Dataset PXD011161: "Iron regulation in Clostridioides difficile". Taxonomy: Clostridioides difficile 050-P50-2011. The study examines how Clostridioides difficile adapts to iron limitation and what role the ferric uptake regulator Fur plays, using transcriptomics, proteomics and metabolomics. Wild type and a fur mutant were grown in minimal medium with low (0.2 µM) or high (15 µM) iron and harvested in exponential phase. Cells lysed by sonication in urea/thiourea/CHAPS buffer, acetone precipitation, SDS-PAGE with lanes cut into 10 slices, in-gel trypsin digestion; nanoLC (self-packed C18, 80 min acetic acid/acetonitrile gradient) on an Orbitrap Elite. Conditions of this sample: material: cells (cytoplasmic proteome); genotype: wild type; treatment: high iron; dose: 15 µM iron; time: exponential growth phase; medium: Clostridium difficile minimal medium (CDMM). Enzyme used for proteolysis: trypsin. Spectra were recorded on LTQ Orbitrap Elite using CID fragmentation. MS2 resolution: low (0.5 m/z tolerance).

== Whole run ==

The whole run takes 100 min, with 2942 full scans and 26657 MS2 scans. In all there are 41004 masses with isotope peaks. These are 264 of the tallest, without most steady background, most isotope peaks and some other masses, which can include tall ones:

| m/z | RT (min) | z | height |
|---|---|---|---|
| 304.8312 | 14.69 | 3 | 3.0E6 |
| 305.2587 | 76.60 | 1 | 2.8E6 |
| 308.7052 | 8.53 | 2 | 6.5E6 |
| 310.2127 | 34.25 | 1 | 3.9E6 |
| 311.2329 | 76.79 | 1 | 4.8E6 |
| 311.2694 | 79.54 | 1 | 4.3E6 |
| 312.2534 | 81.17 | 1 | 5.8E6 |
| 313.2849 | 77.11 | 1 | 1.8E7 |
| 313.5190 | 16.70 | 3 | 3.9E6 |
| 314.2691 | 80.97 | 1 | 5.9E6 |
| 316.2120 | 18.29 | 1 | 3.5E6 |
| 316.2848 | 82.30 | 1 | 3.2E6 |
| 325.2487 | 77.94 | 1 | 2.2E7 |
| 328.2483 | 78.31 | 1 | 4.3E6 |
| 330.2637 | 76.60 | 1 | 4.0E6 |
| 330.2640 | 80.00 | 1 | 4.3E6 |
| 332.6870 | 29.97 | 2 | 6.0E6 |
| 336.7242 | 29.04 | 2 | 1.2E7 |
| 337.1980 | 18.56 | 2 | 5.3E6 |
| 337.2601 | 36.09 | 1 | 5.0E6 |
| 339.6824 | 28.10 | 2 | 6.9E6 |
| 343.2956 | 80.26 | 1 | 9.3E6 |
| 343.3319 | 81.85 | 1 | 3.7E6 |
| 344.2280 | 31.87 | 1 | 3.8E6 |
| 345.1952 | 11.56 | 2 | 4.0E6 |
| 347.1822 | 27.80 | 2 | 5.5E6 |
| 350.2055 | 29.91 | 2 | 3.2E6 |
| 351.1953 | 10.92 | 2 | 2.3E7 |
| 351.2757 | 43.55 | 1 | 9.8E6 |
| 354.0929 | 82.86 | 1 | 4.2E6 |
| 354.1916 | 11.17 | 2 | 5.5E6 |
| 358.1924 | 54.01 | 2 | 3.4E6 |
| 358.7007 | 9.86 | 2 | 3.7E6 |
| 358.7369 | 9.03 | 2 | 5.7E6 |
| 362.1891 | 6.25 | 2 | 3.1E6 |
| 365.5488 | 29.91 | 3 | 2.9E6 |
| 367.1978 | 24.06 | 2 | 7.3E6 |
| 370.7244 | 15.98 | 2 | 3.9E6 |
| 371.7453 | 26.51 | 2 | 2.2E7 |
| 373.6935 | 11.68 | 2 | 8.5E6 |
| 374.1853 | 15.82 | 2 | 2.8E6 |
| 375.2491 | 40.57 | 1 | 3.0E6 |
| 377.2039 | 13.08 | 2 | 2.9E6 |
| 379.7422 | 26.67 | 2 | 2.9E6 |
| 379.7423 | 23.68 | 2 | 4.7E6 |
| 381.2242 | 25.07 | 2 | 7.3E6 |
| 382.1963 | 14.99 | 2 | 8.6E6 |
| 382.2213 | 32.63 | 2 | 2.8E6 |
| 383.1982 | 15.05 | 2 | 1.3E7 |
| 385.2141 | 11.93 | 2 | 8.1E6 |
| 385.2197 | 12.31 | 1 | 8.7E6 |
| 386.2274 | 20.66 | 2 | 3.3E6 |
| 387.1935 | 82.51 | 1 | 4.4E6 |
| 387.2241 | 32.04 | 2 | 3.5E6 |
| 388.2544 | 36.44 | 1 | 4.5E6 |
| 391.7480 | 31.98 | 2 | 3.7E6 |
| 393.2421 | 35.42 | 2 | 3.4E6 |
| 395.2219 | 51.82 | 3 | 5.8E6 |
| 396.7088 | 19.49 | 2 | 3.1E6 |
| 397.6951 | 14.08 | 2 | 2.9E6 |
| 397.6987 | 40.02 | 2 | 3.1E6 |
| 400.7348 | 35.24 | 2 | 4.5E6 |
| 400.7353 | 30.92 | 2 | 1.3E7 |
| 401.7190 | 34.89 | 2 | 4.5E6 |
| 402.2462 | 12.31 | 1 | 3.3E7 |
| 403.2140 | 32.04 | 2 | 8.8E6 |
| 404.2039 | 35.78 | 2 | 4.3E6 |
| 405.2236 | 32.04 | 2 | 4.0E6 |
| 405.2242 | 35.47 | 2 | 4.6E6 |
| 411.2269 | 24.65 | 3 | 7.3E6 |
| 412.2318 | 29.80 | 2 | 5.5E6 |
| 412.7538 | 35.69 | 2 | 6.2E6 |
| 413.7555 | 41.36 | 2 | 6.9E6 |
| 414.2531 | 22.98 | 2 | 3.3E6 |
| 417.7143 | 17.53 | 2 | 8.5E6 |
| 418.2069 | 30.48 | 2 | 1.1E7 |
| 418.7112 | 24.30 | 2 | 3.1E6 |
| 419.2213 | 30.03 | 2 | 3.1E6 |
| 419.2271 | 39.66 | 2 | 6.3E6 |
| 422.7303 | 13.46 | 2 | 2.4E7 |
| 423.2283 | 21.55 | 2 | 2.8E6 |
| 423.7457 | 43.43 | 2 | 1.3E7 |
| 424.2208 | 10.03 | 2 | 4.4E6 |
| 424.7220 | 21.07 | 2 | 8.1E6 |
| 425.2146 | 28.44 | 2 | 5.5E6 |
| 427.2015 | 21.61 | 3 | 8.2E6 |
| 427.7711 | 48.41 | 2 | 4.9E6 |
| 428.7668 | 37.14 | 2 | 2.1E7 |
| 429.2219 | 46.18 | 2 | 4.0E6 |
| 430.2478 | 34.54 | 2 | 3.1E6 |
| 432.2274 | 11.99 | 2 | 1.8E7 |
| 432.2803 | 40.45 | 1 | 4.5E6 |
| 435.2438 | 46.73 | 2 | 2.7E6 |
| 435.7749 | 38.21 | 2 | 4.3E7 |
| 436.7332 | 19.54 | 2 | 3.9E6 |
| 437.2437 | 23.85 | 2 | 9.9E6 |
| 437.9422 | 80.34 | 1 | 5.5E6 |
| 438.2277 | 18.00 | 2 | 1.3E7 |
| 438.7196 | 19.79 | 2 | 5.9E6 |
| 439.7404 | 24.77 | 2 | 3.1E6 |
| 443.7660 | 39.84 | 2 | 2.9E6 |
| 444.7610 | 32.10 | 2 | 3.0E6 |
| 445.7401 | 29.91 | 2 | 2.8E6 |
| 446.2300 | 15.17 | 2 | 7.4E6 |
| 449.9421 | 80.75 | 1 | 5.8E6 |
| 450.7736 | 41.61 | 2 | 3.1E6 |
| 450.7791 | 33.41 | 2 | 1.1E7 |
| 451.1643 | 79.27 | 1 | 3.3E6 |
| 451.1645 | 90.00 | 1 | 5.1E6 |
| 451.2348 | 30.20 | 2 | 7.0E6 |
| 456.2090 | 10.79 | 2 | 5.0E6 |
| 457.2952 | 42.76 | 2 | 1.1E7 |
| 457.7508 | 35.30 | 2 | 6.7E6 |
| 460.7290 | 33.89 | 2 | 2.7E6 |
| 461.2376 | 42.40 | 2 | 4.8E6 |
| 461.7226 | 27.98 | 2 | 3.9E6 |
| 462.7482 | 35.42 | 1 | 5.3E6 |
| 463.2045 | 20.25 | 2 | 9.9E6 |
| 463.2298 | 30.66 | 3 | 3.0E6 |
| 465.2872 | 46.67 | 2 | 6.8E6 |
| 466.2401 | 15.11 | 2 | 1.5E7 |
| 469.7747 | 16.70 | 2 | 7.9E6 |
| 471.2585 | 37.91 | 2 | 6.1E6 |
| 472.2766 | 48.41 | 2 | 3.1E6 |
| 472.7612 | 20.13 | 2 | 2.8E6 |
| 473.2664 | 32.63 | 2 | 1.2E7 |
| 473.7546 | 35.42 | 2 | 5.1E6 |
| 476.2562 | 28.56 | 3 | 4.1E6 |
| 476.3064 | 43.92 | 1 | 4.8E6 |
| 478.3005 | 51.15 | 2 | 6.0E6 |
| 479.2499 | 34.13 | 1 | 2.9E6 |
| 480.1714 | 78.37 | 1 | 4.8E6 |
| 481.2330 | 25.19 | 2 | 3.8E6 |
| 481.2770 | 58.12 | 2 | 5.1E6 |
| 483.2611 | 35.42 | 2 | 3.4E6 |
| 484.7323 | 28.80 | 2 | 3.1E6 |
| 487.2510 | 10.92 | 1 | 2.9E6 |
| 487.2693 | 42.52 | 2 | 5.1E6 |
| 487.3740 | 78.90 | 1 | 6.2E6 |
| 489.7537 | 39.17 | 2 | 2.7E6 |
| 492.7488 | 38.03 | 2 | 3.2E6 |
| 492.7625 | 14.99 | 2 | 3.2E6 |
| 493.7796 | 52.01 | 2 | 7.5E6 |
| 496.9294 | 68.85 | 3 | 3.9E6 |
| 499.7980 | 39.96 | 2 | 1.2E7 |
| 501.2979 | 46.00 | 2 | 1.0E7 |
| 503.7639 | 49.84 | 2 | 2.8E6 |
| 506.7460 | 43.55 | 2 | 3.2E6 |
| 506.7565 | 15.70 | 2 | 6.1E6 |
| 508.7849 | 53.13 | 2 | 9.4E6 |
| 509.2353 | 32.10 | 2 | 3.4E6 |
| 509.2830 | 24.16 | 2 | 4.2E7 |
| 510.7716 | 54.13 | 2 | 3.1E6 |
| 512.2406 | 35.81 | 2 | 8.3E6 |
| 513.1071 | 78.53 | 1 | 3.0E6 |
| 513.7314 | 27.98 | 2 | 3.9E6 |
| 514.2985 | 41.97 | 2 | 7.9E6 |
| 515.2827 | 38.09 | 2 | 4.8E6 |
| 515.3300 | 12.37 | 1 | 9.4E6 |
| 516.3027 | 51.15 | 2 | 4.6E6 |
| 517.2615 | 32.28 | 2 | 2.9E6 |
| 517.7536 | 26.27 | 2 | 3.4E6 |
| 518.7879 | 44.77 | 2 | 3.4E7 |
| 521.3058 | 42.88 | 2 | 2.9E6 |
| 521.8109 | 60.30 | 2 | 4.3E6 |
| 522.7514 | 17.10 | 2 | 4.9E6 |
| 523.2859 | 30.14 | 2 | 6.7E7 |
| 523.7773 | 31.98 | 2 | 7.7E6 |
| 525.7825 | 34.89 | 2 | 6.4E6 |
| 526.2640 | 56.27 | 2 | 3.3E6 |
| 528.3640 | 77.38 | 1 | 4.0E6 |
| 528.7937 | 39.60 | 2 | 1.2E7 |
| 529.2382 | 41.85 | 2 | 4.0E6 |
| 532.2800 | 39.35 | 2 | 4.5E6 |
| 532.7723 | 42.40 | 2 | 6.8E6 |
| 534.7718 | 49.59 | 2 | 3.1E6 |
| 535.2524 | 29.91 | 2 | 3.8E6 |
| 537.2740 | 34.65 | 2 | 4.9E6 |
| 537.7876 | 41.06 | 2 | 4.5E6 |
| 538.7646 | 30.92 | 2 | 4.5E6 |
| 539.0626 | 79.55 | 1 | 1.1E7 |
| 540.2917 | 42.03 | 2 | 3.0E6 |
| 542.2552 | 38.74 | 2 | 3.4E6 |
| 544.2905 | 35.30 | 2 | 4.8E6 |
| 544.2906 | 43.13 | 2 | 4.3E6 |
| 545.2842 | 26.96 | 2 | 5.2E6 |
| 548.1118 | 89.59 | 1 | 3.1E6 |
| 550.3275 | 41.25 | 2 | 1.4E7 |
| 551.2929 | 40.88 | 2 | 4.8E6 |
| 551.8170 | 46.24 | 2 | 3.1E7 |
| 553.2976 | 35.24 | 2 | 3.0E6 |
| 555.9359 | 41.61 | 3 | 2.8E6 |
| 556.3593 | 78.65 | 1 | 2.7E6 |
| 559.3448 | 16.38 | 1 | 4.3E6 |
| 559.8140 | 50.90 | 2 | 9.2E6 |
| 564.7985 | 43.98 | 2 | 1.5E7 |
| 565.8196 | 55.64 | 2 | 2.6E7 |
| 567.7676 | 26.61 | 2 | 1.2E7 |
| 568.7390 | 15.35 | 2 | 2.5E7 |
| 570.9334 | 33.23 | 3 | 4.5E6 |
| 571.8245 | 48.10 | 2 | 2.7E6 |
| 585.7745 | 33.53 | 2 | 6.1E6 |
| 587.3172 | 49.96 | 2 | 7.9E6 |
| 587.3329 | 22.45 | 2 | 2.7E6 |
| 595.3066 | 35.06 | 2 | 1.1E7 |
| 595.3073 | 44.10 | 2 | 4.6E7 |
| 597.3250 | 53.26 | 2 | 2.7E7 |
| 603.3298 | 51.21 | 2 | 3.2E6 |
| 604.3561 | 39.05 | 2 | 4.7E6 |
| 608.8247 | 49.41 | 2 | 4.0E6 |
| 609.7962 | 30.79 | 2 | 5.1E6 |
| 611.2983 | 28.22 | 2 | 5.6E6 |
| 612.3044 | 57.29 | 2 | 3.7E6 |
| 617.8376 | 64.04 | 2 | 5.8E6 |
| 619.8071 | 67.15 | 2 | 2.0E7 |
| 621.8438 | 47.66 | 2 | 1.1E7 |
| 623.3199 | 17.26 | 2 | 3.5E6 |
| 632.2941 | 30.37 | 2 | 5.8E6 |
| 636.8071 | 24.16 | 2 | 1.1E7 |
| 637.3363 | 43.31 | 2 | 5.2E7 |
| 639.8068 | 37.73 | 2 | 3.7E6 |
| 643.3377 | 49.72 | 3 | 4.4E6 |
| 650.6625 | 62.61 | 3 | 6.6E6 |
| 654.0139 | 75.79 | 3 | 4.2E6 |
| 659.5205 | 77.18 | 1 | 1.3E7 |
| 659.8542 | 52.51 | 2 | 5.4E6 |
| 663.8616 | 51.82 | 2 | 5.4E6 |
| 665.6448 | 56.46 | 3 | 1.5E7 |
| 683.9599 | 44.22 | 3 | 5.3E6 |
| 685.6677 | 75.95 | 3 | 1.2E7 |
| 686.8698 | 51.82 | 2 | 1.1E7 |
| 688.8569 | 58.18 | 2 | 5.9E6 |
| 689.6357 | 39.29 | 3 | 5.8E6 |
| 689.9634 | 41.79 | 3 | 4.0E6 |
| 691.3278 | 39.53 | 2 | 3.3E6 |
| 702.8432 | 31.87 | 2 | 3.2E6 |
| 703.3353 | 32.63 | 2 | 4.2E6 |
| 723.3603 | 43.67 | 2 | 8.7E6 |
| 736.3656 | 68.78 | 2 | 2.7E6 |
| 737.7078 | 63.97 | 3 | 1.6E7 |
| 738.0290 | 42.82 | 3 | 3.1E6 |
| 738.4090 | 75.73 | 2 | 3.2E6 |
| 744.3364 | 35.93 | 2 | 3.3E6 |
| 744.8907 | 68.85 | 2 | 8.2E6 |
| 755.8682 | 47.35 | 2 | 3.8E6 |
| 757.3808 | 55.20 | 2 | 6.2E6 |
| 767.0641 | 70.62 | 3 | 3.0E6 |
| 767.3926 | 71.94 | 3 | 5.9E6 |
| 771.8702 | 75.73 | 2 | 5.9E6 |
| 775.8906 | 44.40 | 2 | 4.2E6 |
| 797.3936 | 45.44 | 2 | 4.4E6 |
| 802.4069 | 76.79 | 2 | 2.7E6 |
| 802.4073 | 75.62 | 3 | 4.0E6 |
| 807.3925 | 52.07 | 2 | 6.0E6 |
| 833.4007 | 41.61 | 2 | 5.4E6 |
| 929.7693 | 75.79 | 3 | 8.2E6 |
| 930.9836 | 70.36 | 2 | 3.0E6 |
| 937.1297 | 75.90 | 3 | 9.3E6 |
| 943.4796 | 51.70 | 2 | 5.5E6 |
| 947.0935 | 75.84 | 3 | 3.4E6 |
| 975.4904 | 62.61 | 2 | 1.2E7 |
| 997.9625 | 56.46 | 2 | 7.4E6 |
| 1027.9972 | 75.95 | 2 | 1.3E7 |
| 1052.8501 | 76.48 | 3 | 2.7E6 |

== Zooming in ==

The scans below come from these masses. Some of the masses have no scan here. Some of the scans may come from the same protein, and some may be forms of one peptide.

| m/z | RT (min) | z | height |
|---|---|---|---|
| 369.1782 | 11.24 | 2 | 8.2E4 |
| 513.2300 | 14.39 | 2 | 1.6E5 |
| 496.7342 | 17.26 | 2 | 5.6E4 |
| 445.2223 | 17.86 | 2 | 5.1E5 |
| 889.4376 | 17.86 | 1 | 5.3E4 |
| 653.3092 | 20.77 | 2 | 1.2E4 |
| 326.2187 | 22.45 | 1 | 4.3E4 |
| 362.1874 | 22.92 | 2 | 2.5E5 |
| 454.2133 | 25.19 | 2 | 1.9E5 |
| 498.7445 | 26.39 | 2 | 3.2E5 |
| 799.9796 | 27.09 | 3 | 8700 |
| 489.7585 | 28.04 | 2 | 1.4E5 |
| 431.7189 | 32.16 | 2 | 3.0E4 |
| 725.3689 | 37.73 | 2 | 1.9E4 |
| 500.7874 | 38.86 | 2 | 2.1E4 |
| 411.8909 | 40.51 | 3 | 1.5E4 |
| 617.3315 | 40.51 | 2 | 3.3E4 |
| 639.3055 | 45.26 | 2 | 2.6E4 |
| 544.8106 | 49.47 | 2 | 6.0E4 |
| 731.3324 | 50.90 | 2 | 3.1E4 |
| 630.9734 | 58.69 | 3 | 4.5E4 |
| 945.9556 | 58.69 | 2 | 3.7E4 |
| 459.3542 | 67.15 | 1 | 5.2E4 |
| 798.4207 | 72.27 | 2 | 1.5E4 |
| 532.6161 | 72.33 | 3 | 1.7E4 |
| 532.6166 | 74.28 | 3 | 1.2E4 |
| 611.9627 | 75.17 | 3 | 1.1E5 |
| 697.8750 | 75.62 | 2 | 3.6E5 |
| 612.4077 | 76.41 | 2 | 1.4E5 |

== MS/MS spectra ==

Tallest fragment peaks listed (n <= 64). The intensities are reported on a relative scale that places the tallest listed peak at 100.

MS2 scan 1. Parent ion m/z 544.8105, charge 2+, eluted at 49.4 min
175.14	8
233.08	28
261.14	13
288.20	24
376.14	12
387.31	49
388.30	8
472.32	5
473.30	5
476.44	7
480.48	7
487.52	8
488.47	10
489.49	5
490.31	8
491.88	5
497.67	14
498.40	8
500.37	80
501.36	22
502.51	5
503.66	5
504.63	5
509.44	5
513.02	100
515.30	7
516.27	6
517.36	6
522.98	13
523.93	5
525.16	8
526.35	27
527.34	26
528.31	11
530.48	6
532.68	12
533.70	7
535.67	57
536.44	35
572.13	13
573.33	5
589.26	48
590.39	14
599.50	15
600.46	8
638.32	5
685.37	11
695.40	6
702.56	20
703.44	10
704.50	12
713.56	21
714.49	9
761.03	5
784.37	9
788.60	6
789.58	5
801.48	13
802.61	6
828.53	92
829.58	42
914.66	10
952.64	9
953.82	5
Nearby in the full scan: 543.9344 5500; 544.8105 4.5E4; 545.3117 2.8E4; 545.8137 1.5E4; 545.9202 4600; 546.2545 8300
Marked peaks: [(175.14, "y(1) +R"), (288.20, "y(2) +I"), (387.31, "y(3) +V"), (500.37, "y(4) +I"), (599.50, "y(5) +V"), (713.56, "y(6) +N"), (828.53, "y(7) +D"), (261.14, "b(2) +M(+15.99)I"), (376.14, "b(3) +D"), (490.31, "b(4) +N"), (589.26, "b(5) +V"), (801.48, "b(7) +IV"), (914.66, "b(8) +I"), (472.32, "b(4)-18"), (685.37, "b(6)-17"), (784.37, "b(7)-17"), (233.08, "a(2)"), (535.67, "precursor-18^2"), (388.30, "y(3)+i"), (501.36, "y(4)+i"), (590.39, "b(5)+i"), (714.49, "y(6)+i"), (802.61, "b(7)+i"), (829.58, "y(7)+i")]
Sequence: M(+15.99)IDNVIVIR, probability 99%
From: Stage V sporulation protein B (spoVB, A0AAX3H1H7)

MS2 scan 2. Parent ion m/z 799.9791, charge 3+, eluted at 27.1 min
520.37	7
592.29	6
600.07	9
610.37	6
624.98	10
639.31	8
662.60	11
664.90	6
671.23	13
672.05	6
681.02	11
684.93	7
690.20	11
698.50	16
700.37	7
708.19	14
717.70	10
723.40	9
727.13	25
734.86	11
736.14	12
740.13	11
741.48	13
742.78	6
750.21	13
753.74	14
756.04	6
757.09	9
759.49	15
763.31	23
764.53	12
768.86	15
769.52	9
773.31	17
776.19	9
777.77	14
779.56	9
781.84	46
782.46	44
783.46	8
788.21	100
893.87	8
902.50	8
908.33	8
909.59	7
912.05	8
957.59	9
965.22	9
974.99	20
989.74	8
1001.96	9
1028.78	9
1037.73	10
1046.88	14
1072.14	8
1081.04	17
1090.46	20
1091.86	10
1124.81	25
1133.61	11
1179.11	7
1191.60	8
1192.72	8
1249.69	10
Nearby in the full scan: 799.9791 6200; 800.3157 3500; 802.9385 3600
Marked peaks: -
Sequence: none found

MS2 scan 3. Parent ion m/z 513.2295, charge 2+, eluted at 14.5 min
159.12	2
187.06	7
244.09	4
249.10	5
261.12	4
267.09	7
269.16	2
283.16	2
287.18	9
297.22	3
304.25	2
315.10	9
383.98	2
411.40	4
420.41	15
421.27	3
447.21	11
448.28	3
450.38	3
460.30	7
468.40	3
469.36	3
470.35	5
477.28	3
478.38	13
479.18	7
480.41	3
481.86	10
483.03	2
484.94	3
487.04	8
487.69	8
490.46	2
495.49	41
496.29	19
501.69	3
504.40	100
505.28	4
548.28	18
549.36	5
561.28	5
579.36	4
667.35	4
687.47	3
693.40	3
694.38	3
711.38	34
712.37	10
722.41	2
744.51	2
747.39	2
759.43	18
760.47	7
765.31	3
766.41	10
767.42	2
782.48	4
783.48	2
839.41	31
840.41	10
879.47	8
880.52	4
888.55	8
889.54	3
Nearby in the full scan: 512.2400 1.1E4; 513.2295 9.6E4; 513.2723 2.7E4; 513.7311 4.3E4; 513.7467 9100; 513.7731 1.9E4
Marked peaks: [(261.12, "y(2) +NK"), (447.21, "y(4) +GE"), (548.28, "y(5) +T"), (711.38, "y(6) +Y"), (782.48, "y(7) +A"), (839.41, "y(8) +G"), (420.41, "y(8)^2"), (187.06, "b(2) +GE"), (244.09, "b(3) +G"), (315.10, "b(4) +A"), (478.38, "b(5) +Y"), (579.36, "b(6) +T"), (879.47, "b(9) +GEN"), (693.40, "y(6)-18"), (297.22, "b(4)-18"), (561.28, "b(6)-18"), (747.39, "b(8)-18"), (159.12, "a(2)"), (287.18, "a(4)"), (504.40, "precursor-18^2"), (448.28, "y(4)+i"), (549.36, "y(5)+i"), (712.37, "y(6)+i"), (783.48, "y(7)+i"), (840.41, "y(8)+i"), (880.52, "b(9)+i")]
Sequence: GEGAYTGENK, probability 99%
From: YitT family protein (KRM00_002825, A0A9P4D972)

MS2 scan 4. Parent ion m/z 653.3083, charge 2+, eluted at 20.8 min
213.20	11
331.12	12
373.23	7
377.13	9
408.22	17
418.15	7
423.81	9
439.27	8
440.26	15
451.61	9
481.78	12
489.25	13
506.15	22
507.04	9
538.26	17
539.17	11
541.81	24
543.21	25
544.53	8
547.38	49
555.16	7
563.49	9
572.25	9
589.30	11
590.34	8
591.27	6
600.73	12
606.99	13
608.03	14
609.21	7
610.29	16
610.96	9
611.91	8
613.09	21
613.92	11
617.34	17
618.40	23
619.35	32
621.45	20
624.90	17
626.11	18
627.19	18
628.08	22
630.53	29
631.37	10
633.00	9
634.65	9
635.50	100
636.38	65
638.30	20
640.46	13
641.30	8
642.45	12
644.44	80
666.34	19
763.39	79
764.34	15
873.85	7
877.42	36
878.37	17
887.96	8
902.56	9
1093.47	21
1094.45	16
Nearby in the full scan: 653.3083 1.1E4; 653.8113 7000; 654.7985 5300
Marked peaks: [(538.26, "y(4)"), (666.34, "y(5) +Q"), (763.39, "y(6) +P"), (877.42, "y(7) +N"), (439.27, "y(7)^2"), (1093.47, "y(9) +SE"), (547.38, "y(9)^2"), (213.20, "b(2) +IV"), (543.21, "b(5) +SEN"), (640.46, "b(6) +P"), (644.44, "precursor-18^2"), (764.34, "y(6)+i"), (878.37, "y(7)+i"), (1094.45, "y(9)+i")]
Sequence: IVSENPQM(+15.99)SER, probability 99%
From: Sigma 54-interacting transcriptional regulator (KRQ00_001085, A0A9P4D904)

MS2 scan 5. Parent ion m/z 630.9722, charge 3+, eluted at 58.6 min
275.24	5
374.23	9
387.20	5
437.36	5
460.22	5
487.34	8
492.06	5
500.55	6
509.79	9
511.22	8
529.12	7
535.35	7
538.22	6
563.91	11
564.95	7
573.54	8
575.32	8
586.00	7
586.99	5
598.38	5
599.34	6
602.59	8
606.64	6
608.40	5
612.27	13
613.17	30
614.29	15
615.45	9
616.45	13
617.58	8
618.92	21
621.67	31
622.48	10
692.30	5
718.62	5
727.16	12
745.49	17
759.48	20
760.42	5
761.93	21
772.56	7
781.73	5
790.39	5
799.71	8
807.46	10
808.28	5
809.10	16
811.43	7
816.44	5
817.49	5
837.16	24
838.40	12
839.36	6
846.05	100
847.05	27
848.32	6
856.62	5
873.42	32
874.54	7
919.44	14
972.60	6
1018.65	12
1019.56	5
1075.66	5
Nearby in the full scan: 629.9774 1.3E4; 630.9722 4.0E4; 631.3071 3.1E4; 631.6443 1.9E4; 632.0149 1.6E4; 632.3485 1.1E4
Marked peaks: [(275.24, "y(2) +QK"), (374.23, "y(3) +V"), (487.34, "y(4) +L"), (616.45, "y(5) +E"), (745.49, "y(6) +E"), (816.44, "y(7) +A"), (972.60, "y(9) +VG"), (846.05, "y(16)^2"), (919.44, "b(9)"), (460.22, "b(9)^2"), (1018.65, "b(10) +V"), (509.79, "b(10)^2"), (1075.66, "b(11) +G"), (759.48, "b(15)^2"), (809.10, "b(16)^2 +V"), (598.38, "y(5)-18"), (837.16, "y(16)-18^2"), (1019.56, "b(10)+i")]
Sequence: EAEQAGADFVGAEELVQK, probability 99%
From: Large ribosomal subunit protein uL1 (rplA, Q18CE9)

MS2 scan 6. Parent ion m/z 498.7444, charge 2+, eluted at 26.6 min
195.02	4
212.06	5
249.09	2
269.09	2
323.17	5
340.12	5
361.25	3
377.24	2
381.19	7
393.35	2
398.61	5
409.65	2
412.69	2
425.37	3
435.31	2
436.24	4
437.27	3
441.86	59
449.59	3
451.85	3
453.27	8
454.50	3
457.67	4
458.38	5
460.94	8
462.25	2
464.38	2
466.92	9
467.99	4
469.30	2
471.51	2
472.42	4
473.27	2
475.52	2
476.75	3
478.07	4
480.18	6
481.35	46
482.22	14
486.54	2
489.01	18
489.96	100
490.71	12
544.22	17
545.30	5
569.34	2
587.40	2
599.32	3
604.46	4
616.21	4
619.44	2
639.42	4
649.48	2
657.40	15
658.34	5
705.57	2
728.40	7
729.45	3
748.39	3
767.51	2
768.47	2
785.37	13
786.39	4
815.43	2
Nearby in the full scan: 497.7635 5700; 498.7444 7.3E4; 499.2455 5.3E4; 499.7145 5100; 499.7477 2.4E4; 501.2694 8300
Marked peaks: [(381.19, "y(3) +SM(+15.99)K"), (544.22, "y(4) +Y"), (657.40, "y(5) +L"), (728.40, "y(6) +A"), (785.37, "y(7) +G"), (441.86, "y(8)^2 +P"), (212.06, "b(2) +NP"), (269.09, "b(3) +G"), (340.12, "b(4) +A"), (453.27, "b(5) +L"), (616.21, "b(6) +Y"), (195.02, "b(2)-17"), (323.17, "b(4)-17"), (436.24, "b(5)-17"), (599.32, "b(6)-17"), (489.96, "precursor-18^2"), (545.30, "y(4)+i"), (658.34, "y(5)+i"), (729.45, "y(6)+i"), (786.39, "y(7)+i")]
Sequence: NPGALYSM(+15.99)K, probability 99%
From: Stage V sporulation protein B (spoVB, A0AAX3H1H7)

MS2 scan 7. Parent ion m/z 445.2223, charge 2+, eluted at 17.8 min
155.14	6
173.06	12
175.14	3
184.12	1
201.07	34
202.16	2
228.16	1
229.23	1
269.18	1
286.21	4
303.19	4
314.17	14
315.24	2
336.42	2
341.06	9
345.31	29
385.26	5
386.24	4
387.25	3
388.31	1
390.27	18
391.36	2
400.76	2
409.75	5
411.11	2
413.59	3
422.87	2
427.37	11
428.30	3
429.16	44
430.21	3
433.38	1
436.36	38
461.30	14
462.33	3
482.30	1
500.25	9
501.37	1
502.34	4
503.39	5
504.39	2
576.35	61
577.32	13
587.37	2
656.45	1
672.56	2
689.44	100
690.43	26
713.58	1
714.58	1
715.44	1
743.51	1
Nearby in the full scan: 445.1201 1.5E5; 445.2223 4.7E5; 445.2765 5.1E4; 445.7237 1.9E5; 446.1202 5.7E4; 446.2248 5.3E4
Marked peaks: [(175.14, "y(1) +R"), (303.19, "y(2) +Q"), (390.27, "y(3) +S"), (461.30, "y(4) +A"), (576.35, "y(5) +D"), (689.44, "y(6) +I"), (345.31, "y(6)^2"), (409.75, "y(7)^2 +E"), (201.07, "b(2) +AE"), (314.17, "b(3) +I"), (429.16, "b(4) +D"), (500.25, "b(5) +A"), (587.37, "b(6) +S"), (400.76, "y(7)-18^2"), (173.06, "a(2)"), (436.36, "precursor-18^2"), (391.36, "y(3)+i"), (430.21, "b(4)+i"), (462.33, "y(4)+i"), (501.37, "b(5)+i"), (577.32, "y(5)+i"), (690.43, "y(6)+i")]
Sequence: AEIDASQR, probability 99%
From: Stage V sporulation protein B (spoVB, A0AAX3H1H7)

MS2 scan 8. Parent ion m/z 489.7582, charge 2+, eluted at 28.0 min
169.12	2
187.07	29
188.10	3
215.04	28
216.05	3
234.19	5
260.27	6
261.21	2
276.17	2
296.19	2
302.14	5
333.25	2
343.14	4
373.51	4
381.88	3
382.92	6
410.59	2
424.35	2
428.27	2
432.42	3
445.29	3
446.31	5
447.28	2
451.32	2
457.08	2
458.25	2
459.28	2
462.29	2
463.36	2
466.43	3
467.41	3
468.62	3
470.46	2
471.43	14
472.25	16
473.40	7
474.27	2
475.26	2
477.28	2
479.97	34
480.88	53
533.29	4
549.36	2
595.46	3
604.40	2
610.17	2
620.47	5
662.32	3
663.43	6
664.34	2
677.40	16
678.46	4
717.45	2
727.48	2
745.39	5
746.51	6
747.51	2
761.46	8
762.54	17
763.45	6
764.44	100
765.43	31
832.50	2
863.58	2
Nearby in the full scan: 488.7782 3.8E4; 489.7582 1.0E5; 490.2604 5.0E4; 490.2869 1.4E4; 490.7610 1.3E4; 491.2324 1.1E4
Marked peaks: [(234.19, "y(2) +SK"), (333.25, "y(3) +V"), (446.31, "y(4) +I"), (620.47, "y(6) +SS"), (677.40, "y(7) +G"), (764.44, "y(8) +S"), (215.04, "b(2) +DV"), (302.14, "b(3) +S"), (745.39, "b(8)"), (746.51, "y(8)-18"), (187.07, "a(2)"), (480.88, "precursor-18^2"), (678.46, "y(7)+i"), (747.51, "y(8)-18+i"), (765.43, "y(8)+i")]
Sequence: DVSGSSIVSK, probability 99%
From: PTS system mannose-specific EIID component (manZ_1, A0A031WG19)

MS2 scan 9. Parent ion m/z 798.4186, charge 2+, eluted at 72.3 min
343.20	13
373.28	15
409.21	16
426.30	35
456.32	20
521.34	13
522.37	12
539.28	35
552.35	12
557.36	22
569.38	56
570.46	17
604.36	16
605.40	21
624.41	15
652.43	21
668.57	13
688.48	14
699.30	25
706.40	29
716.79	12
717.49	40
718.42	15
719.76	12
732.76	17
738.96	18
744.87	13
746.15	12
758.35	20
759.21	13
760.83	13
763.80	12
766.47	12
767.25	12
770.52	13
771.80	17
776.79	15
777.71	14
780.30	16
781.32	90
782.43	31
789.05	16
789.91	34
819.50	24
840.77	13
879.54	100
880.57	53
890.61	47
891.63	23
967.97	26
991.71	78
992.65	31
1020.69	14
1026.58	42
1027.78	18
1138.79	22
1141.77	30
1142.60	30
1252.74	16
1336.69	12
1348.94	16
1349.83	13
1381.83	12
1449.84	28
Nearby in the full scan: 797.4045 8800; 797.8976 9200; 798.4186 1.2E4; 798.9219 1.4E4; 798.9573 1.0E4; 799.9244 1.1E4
Marked peaks: [(373.28, "y(3) +IIK"), (819.50, "y(7)"), (890.61, "y(8) +A"), (991.71, "y(9) +T"), (1138.79, "y(10) +F"), (1252.74, "y(11) +N"), (1381.83, "y(12) +E"), (605.40, "b(5)"), (1336.69, "b(12)"), (1449.84, "b(13) +I"), (426.30, "y(4)-18"), (688.48, "b(6)-18 or y(6)-18"), (706.40, "b(6) or y(6)"), (789.91, "precursor-18^2"), (891.63, "y(8)+i"), (992.65, "y(9)+i")]
Sequence: LTENFTALM(+15.99)DAIIK, probability 99%
From: Large ribosomal subunit protein uL1 (rplA, Q18CE9)

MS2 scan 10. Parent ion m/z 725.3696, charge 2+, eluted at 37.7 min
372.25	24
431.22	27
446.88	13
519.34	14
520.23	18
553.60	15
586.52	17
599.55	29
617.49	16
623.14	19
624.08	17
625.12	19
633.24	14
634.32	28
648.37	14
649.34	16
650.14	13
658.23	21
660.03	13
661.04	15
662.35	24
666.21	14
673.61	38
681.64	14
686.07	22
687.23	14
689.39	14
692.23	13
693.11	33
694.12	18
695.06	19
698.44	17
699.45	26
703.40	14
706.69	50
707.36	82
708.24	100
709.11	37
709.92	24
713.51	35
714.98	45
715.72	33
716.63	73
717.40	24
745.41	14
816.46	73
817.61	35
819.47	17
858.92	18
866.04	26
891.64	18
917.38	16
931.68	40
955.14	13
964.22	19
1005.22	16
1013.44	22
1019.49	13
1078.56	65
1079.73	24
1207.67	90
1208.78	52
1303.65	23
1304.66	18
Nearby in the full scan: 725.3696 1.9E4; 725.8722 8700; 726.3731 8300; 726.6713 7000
Marked peaks: [(431.22, "y(4)"), (745.41, "y(7) +NSI"), (816.46, "y(8) +A"), (931.68, "y(9) +D"), (1078.56, "y(10) +F"), (1207.67, "y(11) +E"), (372.25, "b(3) +NKE"), (519.34, "b(4) +F"), (634.32, "b(5) +D"), (819.47, "b(7) +AN"), (1019.49, "b(9) +SI"), (1303.65, "b(12) +NAV"), (716.63, "precursor-18^2"), (817.61, "y(8)+i"), (1079.73, "y(10)+i"), (1208.78, "y(11)+i"), (1304.66, "b(12)+i")]
Sequence: NKEFDANSINAVK, probability 99%
From: PTS system mannose-specific EIID component (manZ_1, A0A031WG19)

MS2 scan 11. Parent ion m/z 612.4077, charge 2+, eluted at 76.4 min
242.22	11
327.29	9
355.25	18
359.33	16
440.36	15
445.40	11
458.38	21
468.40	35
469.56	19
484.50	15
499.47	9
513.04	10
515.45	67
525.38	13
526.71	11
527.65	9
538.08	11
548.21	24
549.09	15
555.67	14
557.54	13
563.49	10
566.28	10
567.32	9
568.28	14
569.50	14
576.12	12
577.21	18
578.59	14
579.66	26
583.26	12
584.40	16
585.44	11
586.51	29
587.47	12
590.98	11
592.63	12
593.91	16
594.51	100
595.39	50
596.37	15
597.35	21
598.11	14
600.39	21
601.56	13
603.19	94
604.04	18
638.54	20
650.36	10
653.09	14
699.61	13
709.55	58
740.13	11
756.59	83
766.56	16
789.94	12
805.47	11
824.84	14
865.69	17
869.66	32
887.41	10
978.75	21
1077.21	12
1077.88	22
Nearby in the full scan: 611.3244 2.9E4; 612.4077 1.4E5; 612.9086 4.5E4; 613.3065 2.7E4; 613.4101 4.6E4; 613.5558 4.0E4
Marked peaks: [(359.33, "y(3) +IVK"), (458.38, "y(4) +V"), (515.45, "y(5) +G"), (586.51, "y(6) +A"), (699.61, "y(7) +L"), (756.59, "y(8) +G"), (869.66, "y(9) +L"), (242.22, "b(3) +GAL"), (355.25, "b(4) +I"), (468.40, "b(5) +L"), (525.38, "b(6) +G"), (638.54, "b(7) +L"), (709.55, "b(8) +A"), (766.56, "b(9) +G"), (865.69, "b(10) +V"), (978.75, "b(11) +I"), (1077.88, "b(12) +V"), (327.29, "a(4)"), (440.36, "a(5) or y(4)-18"), (603.19, "precursor-18^2"), (587.47, "y(6)+i")]
Sequence: GALILGLAGVIVK, probability 99%
From: Stage V sporulation protein B (spoVB, A0AAX3H1H7)

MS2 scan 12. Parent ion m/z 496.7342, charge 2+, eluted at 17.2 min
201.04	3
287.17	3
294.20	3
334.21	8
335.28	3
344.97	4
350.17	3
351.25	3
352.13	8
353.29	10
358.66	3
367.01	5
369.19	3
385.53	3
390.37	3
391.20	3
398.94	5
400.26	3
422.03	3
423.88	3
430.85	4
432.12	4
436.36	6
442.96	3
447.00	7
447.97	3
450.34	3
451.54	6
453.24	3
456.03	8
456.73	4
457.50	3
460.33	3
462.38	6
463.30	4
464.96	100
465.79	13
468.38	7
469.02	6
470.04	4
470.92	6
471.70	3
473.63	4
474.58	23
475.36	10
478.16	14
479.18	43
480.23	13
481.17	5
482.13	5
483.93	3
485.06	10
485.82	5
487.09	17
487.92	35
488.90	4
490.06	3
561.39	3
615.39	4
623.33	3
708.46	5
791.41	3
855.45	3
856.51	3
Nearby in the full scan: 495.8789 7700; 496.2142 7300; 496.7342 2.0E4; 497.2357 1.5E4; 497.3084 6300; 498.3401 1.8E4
Marked peaks: [(708.46, "y(6)"), (855.45, "y(7) +M(+15.99)"), (478.16, "y(4)-17"), (487.92, "precursor-18^2")]
Sequence: HM(+15.99)NVNFSK, probability 40%
From: Stage V sporulation protein B (spoVB, A0AAX3H1H7), if the peptide is right

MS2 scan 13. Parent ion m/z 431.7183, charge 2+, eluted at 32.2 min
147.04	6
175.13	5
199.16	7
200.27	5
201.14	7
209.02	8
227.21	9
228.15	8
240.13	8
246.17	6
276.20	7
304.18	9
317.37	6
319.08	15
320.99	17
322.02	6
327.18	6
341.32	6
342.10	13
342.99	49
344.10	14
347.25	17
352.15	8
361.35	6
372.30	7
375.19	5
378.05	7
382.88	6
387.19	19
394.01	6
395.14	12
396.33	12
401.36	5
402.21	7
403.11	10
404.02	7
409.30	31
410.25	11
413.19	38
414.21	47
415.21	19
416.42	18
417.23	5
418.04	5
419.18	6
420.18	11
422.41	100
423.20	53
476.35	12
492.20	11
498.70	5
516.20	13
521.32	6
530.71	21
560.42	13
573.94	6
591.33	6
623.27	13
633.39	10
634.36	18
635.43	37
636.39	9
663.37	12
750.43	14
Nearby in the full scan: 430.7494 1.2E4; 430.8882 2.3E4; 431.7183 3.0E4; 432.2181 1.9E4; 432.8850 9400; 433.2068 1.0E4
Marked peaks: -
Sequence: no peptide assigned

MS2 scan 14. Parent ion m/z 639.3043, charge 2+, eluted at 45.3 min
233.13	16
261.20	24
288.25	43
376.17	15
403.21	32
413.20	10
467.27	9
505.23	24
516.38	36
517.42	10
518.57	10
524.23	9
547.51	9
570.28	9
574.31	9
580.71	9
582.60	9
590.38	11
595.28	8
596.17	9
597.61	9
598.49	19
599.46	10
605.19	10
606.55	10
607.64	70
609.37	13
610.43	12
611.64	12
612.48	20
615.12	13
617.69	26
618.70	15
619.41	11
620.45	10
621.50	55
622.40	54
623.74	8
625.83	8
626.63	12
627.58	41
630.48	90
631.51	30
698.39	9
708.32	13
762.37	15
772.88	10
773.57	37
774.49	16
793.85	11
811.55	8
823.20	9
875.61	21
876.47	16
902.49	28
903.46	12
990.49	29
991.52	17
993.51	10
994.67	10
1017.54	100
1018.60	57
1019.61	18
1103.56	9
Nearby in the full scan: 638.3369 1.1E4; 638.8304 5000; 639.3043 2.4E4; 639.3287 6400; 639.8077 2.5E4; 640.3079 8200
Marked peaks: [(288.25, "y(2) +IR"), (403.21, "y(3) +D"), (516.38, "y(4) +L"), (773.57, "y(6) +EQ"), (902.49, "y(7) +E"), (1017.54, "y(8) +D"), (261.20, "b(2) +M(+15.99)I"), (376.17, "b(3) +D"), (505.23, "b(4) +E"), (762.37, "b(6) +EQ"), (990.49, "b(8) +LD"), (1103.56, "b(9) +I"), (233.13, "a(2)"), (630.48, "precursor-18^2"), (517.42, "y(4)+i"), (774.49, "y(6)+i"), (903.46, "y(7)+i"), (991.52, "b(8)+i"), (1018.60, "y(8)+i")]
Sequence: M(+15.99)IDEEQLDIR, probability 99%
From: UPF0210 protein SAMEA1402366_02592 (SAMEA1402366_02592, A0AB74R5I4)

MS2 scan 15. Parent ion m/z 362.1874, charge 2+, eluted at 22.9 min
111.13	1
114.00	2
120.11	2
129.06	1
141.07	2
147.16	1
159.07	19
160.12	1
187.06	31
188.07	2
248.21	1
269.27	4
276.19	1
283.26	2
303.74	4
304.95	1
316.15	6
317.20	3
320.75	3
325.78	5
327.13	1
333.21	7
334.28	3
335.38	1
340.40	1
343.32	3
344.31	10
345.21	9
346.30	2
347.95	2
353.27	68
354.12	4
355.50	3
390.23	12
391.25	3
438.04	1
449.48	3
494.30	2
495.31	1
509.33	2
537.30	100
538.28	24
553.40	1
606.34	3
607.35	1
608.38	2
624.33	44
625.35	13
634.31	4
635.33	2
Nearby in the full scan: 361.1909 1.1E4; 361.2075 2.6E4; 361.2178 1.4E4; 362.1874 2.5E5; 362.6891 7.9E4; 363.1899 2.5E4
Marked peaks: [(333.21, "y(3) +GEK"), (390.23, "y(4) +G"), (537.30, "y(5) +F"), (269.27, "y(5)^2"), (624.33, "y(6) +S"), (187.06, "b(2) +VS"), (391.25, "b(4) +FG"), (606.34, "y(6)-18"), (159.07, "a(2)"), (353.27, "precursor-18^2"), (538.28, "y(5)+i"), (625.35, "y(6)+i")]
Sequence: VSFGGEK, probability 99%
From: Large ribosomal subunit protein uL1 (rplA, Q18CE9)

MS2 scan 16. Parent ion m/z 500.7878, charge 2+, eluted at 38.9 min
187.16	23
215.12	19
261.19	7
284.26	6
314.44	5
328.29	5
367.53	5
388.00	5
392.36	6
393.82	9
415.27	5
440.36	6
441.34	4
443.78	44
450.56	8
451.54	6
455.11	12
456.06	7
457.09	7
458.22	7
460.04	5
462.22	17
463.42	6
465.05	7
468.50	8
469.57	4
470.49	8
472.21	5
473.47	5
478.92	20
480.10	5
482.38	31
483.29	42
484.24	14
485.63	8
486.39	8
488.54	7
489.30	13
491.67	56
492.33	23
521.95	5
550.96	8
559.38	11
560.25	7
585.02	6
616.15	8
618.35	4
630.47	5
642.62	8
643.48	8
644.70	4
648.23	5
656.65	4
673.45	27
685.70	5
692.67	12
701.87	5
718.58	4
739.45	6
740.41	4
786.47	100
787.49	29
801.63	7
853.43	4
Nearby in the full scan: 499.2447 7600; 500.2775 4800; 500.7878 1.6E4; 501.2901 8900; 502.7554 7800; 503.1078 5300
Marked peaks: [(462.22, "y(4)"), (559.38, "y(5) +P"), (673.45, "y(6) +N"), (786.47, "y(7) +I"), (393.82, "y(7)^2"), (215.12, "b(2) +TI"), (328.29, "b(3) +I"), (739.45, "b(7)"), (187.16, "a(2)"), (491.67, "precursor-18^2"), (787.49, "y(7)+i")]
Sequence: TIINPSLDK, probability 80%
From: Sigma 54-interacting transcriptional regulator (KRQ00_001085, A0A9P4D904), if the peptide is right

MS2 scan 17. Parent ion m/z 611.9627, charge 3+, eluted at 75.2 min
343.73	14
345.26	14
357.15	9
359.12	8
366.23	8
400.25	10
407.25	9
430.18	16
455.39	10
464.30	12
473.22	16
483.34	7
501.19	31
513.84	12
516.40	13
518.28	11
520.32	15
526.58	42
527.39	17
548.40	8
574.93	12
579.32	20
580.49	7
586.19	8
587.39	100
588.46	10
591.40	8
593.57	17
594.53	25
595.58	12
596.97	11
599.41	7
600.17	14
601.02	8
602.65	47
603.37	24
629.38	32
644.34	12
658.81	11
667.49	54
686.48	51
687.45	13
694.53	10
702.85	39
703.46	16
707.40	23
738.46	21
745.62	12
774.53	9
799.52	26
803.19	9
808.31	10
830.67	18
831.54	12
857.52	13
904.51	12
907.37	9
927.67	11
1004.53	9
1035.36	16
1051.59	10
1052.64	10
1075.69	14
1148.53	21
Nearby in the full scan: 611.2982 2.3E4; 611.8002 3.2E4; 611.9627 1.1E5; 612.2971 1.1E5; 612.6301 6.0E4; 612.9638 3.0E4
Marked peaks: -
Sequence: not identified

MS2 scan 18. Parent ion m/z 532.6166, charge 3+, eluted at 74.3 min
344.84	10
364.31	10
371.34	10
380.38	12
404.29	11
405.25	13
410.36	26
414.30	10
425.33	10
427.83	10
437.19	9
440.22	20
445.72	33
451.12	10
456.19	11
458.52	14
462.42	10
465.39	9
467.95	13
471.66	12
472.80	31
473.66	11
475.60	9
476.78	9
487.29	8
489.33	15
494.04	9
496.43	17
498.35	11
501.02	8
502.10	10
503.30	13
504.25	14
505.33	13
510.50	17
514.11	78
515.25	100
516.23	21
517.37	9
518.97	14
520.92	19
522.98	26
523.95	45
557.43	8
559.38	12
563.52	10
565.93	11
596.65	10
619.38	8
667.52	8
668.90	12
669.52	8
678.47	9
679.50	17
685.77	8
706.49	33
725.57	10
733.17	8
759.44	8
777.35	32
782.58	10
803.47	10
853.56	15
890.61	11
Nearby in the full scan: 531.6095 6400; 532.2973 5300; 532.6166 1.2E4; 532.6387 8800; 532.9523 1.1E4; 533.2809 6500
Marked peaks: [(559.38, "y(5)"), (410.36, "y(7)^2 +LM(+15.99)"), (496.43, "y(9)^2 +TA"), (777.35, "b(7)"), (668.90, "b(12)^2"), (725.57, "b(13)^2 +I"), (445.72, "y(8)^2 or b(8)^2"), (706.49, "y(6) or b(6)"), (890.61, "y(8) or b(8)")]
Sequence: LTENFTALM(+15.99)DAIIK, probability 90%
From: Large ribosomal subunit protein uL1 (rplA, Q18CE9)

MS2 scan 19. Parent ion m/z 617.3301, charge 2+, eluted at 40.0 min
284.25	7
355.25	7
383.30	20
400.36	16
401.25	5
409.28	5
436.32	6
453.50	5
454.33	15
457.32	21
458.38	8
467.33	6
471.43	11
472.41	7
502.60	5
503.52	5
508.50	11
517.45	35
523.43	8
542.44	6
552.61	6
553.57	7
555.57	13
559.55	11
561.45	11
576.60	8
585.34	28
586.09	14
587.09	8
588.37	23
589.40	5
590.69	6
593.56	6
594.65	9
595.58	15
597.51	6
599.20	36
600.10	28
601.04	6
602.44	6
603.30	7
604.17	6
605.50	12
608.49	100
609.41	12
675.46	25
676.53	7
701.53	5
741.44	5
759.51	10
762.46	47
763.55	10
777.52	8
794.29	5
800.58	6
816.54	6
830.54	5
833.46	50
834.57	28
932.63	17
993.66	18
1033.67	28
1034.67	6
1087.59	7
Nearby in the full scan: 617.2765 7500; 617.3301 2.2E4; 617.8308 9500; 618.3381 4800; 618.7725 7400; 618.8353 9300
Marked peaks: [(400.36, "y(4)"), (457.32, "y(5) +G"), (588.37, "y(6) +M"), (675.46, "y(7) +S"), (762.46, "y(8) +S"), (833.46, "y(9) +A"), (932.63, "y(10) +V"), (1033.67, "y(11) +T"), (517.45, "y(11)^2"), (472.41, "b(5)"), (559.55, "b(6) +S"), (777.52, "b(8) +SM"), (1087.59, "b(12)"), (508.50, "y(11)-18^2"), (284.25, "b(3)-18"), (454.33, "b(5)-18"), (759.51, "b(8)-18"), (383.30, "b(4)-18 or y(4)-17"), (608.49, "precursor-18^2"), (458.38, "y(5)+i"), (589.40, "y(6)+i"), (676.53, "y(7)+i"), (763.55, "y(8)+i"), (1034.67, "y(11)+i")]
Sequence: SITVASSMGPGVK, probability 99%
From: Large ribosomal subunit protein uL1 (rplA, Q18CE9)

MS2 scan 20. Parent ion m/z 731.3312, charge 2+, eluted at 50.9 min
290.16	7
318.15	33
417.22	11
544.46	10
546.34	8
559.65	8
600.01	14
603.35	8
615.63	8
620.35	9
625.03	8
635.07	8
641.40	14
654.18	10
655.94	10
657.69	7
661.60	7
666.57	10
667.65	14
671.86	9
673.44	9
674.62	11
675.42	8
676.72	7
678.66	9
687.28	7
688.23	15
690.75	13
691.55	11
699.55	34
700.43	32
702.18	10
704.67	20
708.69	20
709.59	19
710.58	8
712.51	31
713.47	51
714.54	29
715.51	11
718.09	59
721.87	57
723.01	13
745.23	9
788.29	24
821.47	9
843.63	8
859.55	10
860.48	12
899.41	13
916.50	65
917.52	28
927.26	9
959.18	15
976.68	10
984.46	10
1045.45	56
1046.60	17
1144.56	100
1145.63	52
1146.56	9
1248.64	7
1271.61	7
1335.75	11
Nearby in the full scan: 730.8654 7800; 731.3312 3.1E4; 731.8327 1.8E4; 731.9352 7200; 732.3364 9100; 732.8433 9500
Marked peaks: [(641.40, "y(5)"), (788.29, "y(6) +F"), (859.55, "y(7) +A"), (916.50, "y(8) +G"), (1045.45, "y(9) +E"), (1144.56, "y(10) +V"), (657.69, "y(12)^2 +GI"), (318.15, "b(3) +M(+15.99)GI"), (417.22, "b(4) +V"), (546.34, "b(5) +E"), (603.35, "b(6) +G"), (821.47, "b(8) +AF"), (984.46, "b(9) +Y"), (899.41, "y(8)-17"), (290.16, "a(3)"), (721.87, "precursor-18^2"), (917.52, "y(8)+i"), (1046.60, "y(9)+i"), (1145.63, "y(10)+i")]
Sequence: M(+15.99)GIVEGAFYDESK, probability 99%
From: Large ribosomal subunit protein uL10 (rplJ, Q18CE8)

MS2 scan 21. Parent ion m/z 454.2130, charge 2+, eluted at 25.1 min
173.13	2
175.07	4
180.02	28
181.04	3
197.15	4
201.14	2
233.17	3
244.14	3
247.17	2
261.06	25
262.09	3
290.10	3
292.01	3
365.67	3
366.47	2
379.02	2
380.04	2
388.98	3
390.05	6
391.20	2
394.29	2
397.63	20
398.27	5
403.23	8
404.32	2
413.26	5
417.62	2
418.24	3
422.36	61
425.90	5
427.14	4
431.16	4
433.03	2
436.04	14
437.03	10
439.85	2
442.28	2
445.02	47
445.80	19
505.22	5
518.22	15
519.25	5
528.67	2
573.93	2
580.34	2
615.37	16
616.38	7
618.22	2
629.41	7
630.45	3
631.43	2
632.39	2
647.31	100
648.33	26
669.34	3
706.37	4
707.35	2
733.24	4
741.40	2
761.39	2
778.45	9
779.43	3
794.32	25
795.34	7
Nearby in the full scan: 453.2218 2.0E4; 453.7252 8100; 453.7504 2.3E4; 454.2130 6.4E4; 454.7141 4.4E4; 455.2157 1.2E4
Marked peaks: [(175.07, "y(1) +R"), (290.10, "y(2) +D"), (403.23, "y(3) +L"), (518.22, "y(4) +D"), (647.31, "y(5) +E"), (794.32, "y(6) +M(+15.99)"), (397.63, "y(6)^2"), (261.06, "b(2) +IM(+15.99)"), (390.05, "b(3) +E"), (505.22, "b(4) +D"), (618.22, "b(5) +L"), (733.24, "b(6) +D"), (233.17, "a(2)"), (445.02, "precursor-18^2"), (391.20, "b(3)+i"), (404.32, "y(3)+i"), (519.25, "y(4)+i"), (648.33, "y(5)+i"), (795.34, "y(6)+i")]
Sequence: IM(+15.99)EDLDR, probability 99%
From: YitT family protein (KRM00_002825, A0A9P4D972)

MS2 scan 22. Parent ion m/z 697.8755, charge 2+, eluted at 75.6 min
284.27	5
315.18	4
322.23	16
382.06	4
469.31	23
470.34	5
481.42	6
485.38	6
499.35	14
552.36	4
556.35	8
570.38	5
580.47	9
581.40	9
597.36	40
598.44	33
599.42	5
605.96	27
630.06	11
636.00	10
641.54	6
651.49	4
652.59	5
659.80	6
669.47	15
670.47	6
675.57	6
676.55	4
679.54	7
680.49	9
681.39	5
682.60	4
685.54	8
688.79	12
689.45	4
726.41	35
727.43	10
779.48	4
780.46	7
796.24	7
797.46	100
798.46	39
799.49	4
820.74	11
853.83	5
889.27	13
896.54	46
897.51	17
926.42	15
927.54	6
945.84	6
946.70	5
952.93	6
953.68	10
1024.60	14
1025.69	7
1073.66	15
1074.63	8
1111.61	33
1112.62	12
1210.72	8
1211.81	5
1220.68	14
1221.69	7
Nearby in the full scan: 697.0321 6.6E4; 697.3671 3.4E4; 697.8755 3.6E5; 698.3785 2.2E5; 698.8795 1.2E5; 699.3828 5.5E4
Marked peaks: [(322.23, "y(2) +FR"), (469.31, "y(3) +F"), (597.36, "y(4) +Q"), (726.41, "y(5) +E"), (797.46, "y(6) +A"), (896.54, "y(7) +V"), (1024.60, "y(8) +Q"), (1111.61, "y(9) +S"), (556.35, "y(9)^2"), (1210.72, "y(10) +V"), (605.96, "y(10)^2"), (284.27, "b(3) +IAV"), (499.35, "b(5) +SQ"), (669.47, "b(7) +VA"), (926.42, "b(9) +EQ"), (1073.66, "b(10) +F"), (1220.68, "b(11) +F"), (779.48, "y(6)-18"), (481.42, "b(5)-18"), (580.47, "b(6)-18"), (581.40, "b(6)-17"), (651.49, "b(7)-18"), (570.38, "a(6)"), (688.79, "precursor-18^2"), (470.34, "y(3)+i"), (670.47, "b(7)+i"), (727.43, "y(5)+i"), (897.51, "y(7)+i"), (927.54, "b(9)+i"), (1025.69, "y(8)+i"), (1074.63, "b(10)+i"), (1112.62, "y(9)+i"), (1211.81, "y(10)+i"), (1221.69, "b(11)+i")]
Sequence: IAVSQVAEQFFR, probability 99%
From: Stage V sporulation protein B (spoVB, A0AAX3H1H7)

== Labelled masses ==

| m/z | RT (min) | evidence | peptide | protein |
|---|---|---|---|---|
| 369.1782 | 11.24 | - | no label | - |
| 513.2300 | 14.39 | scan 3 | GEGAYTGENK | YitT family protein (A0A9P4D972) |
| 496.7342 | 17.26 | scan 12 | HM(+15.99)NVNFSK (only a guess) | spoVB, if the peptide is right |
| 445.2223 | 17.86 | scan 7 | AEIDASQR | spoVB |
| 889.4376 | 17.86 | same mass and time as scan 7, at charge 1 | AEIDASQR | spoVB |
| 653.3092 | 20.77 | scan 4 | IVSENPQM(+15.99)SER | Sigma 54-interacting transcriptional regulator (A0A9P4D904) |
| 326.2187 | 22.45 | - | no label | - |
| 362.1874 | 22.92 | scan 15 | VSFGGEK | rplA |
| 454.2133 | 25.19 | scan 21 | IM(+15.99)EDLDR | YitT family protein (A0A9P4D972) |
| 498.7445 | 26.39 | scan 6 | NPGALYSM(+15.99)K | spoVB |
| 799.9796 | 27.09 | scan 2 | no label | - |
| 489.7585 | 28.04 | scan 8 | DVSGSSIVSK | PTS system mannose-specific EIID component (A0A031WG19) |
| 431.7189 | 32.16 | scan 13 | no label | - |
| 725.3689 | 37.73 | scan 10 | NKEFDANSINAVK | PTS system mannose-specific EIID component (A0A031WG19) |
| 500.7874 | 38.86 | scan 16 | TIINPSLDK (uncertain) | Sigma 54-interacting transcriptional regulator (A0A9P4D904), if the peptide is right |
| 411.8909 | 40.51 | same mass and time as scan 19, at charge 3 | SITVASSMGPGVK | rplA |
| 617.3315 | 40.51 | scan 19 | SITVASSMGPGVK | rplA |
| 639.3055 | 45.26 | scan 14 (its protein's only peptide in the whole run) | M(+15.99)IDEEQLDIR | UPF0210 protein SAMEA1402366_02592 (A0AB74R5I4) (rests on one peptide) |
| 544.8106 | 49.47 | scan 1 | M(+15.99)IDNVIVIR | spoVB |
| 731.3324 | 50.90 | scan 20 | M(+15.99)GIVEGAFYDESK | rplJ |
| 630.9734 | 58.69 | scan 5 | EAEQAGADFVGAEELVQK | rplA |
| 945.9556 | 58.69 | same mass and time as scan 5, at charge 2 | EAEQAGADFVGAEELVQK | rplA |
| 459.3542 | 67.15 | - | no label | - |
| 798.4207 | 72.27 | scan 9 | LTENFTALM(+15.99)DAIIK | rplA |
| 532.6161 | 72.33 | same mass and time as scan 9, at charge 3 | LTENFTALM(+15.99)DAIIK | rplA |
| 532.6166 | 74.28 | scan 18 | LTENFTALM(+15.99)DAIIK | rplA |
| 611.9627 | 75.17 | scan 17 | no label | - |
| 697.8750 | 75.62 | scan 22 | IAVSQVAEQFFR | spoVB |
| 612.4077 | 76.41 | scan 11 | GALILGLAGVIVK | spoVB |

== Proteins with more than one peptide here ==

- Scans 1, 6, 7, 11 and 22: 5 peptides of Stage V sporulation protein B (spoVB, A0AAX3H1H7). These scans cover residues 13-25, 121-129, 157-168, 220-227 and 259-267 of its 537 residues. Scan 12 may belong here too.
- Scans 3 and 21: 2 peptides of YitT family protein (KRM00_002825, A0A9P4D972). These scans cover residues 219-225 and 232-241 of its 286 residues.
- Scans 5, 9, 15, 18 and 19: 4 peptides of Large ribosomal subunit protein uL1 (rplA, Q18CE9). These scans cover residues 86-103, 179-199 and 212-224 of its 232 residues.
- Scans 8 and 10: 2 peptides of PTS system mannose-specific EIID component (manZ_1, A0A031WG19). These scans cover residues 100-112 and 183-192 of its 280 residues.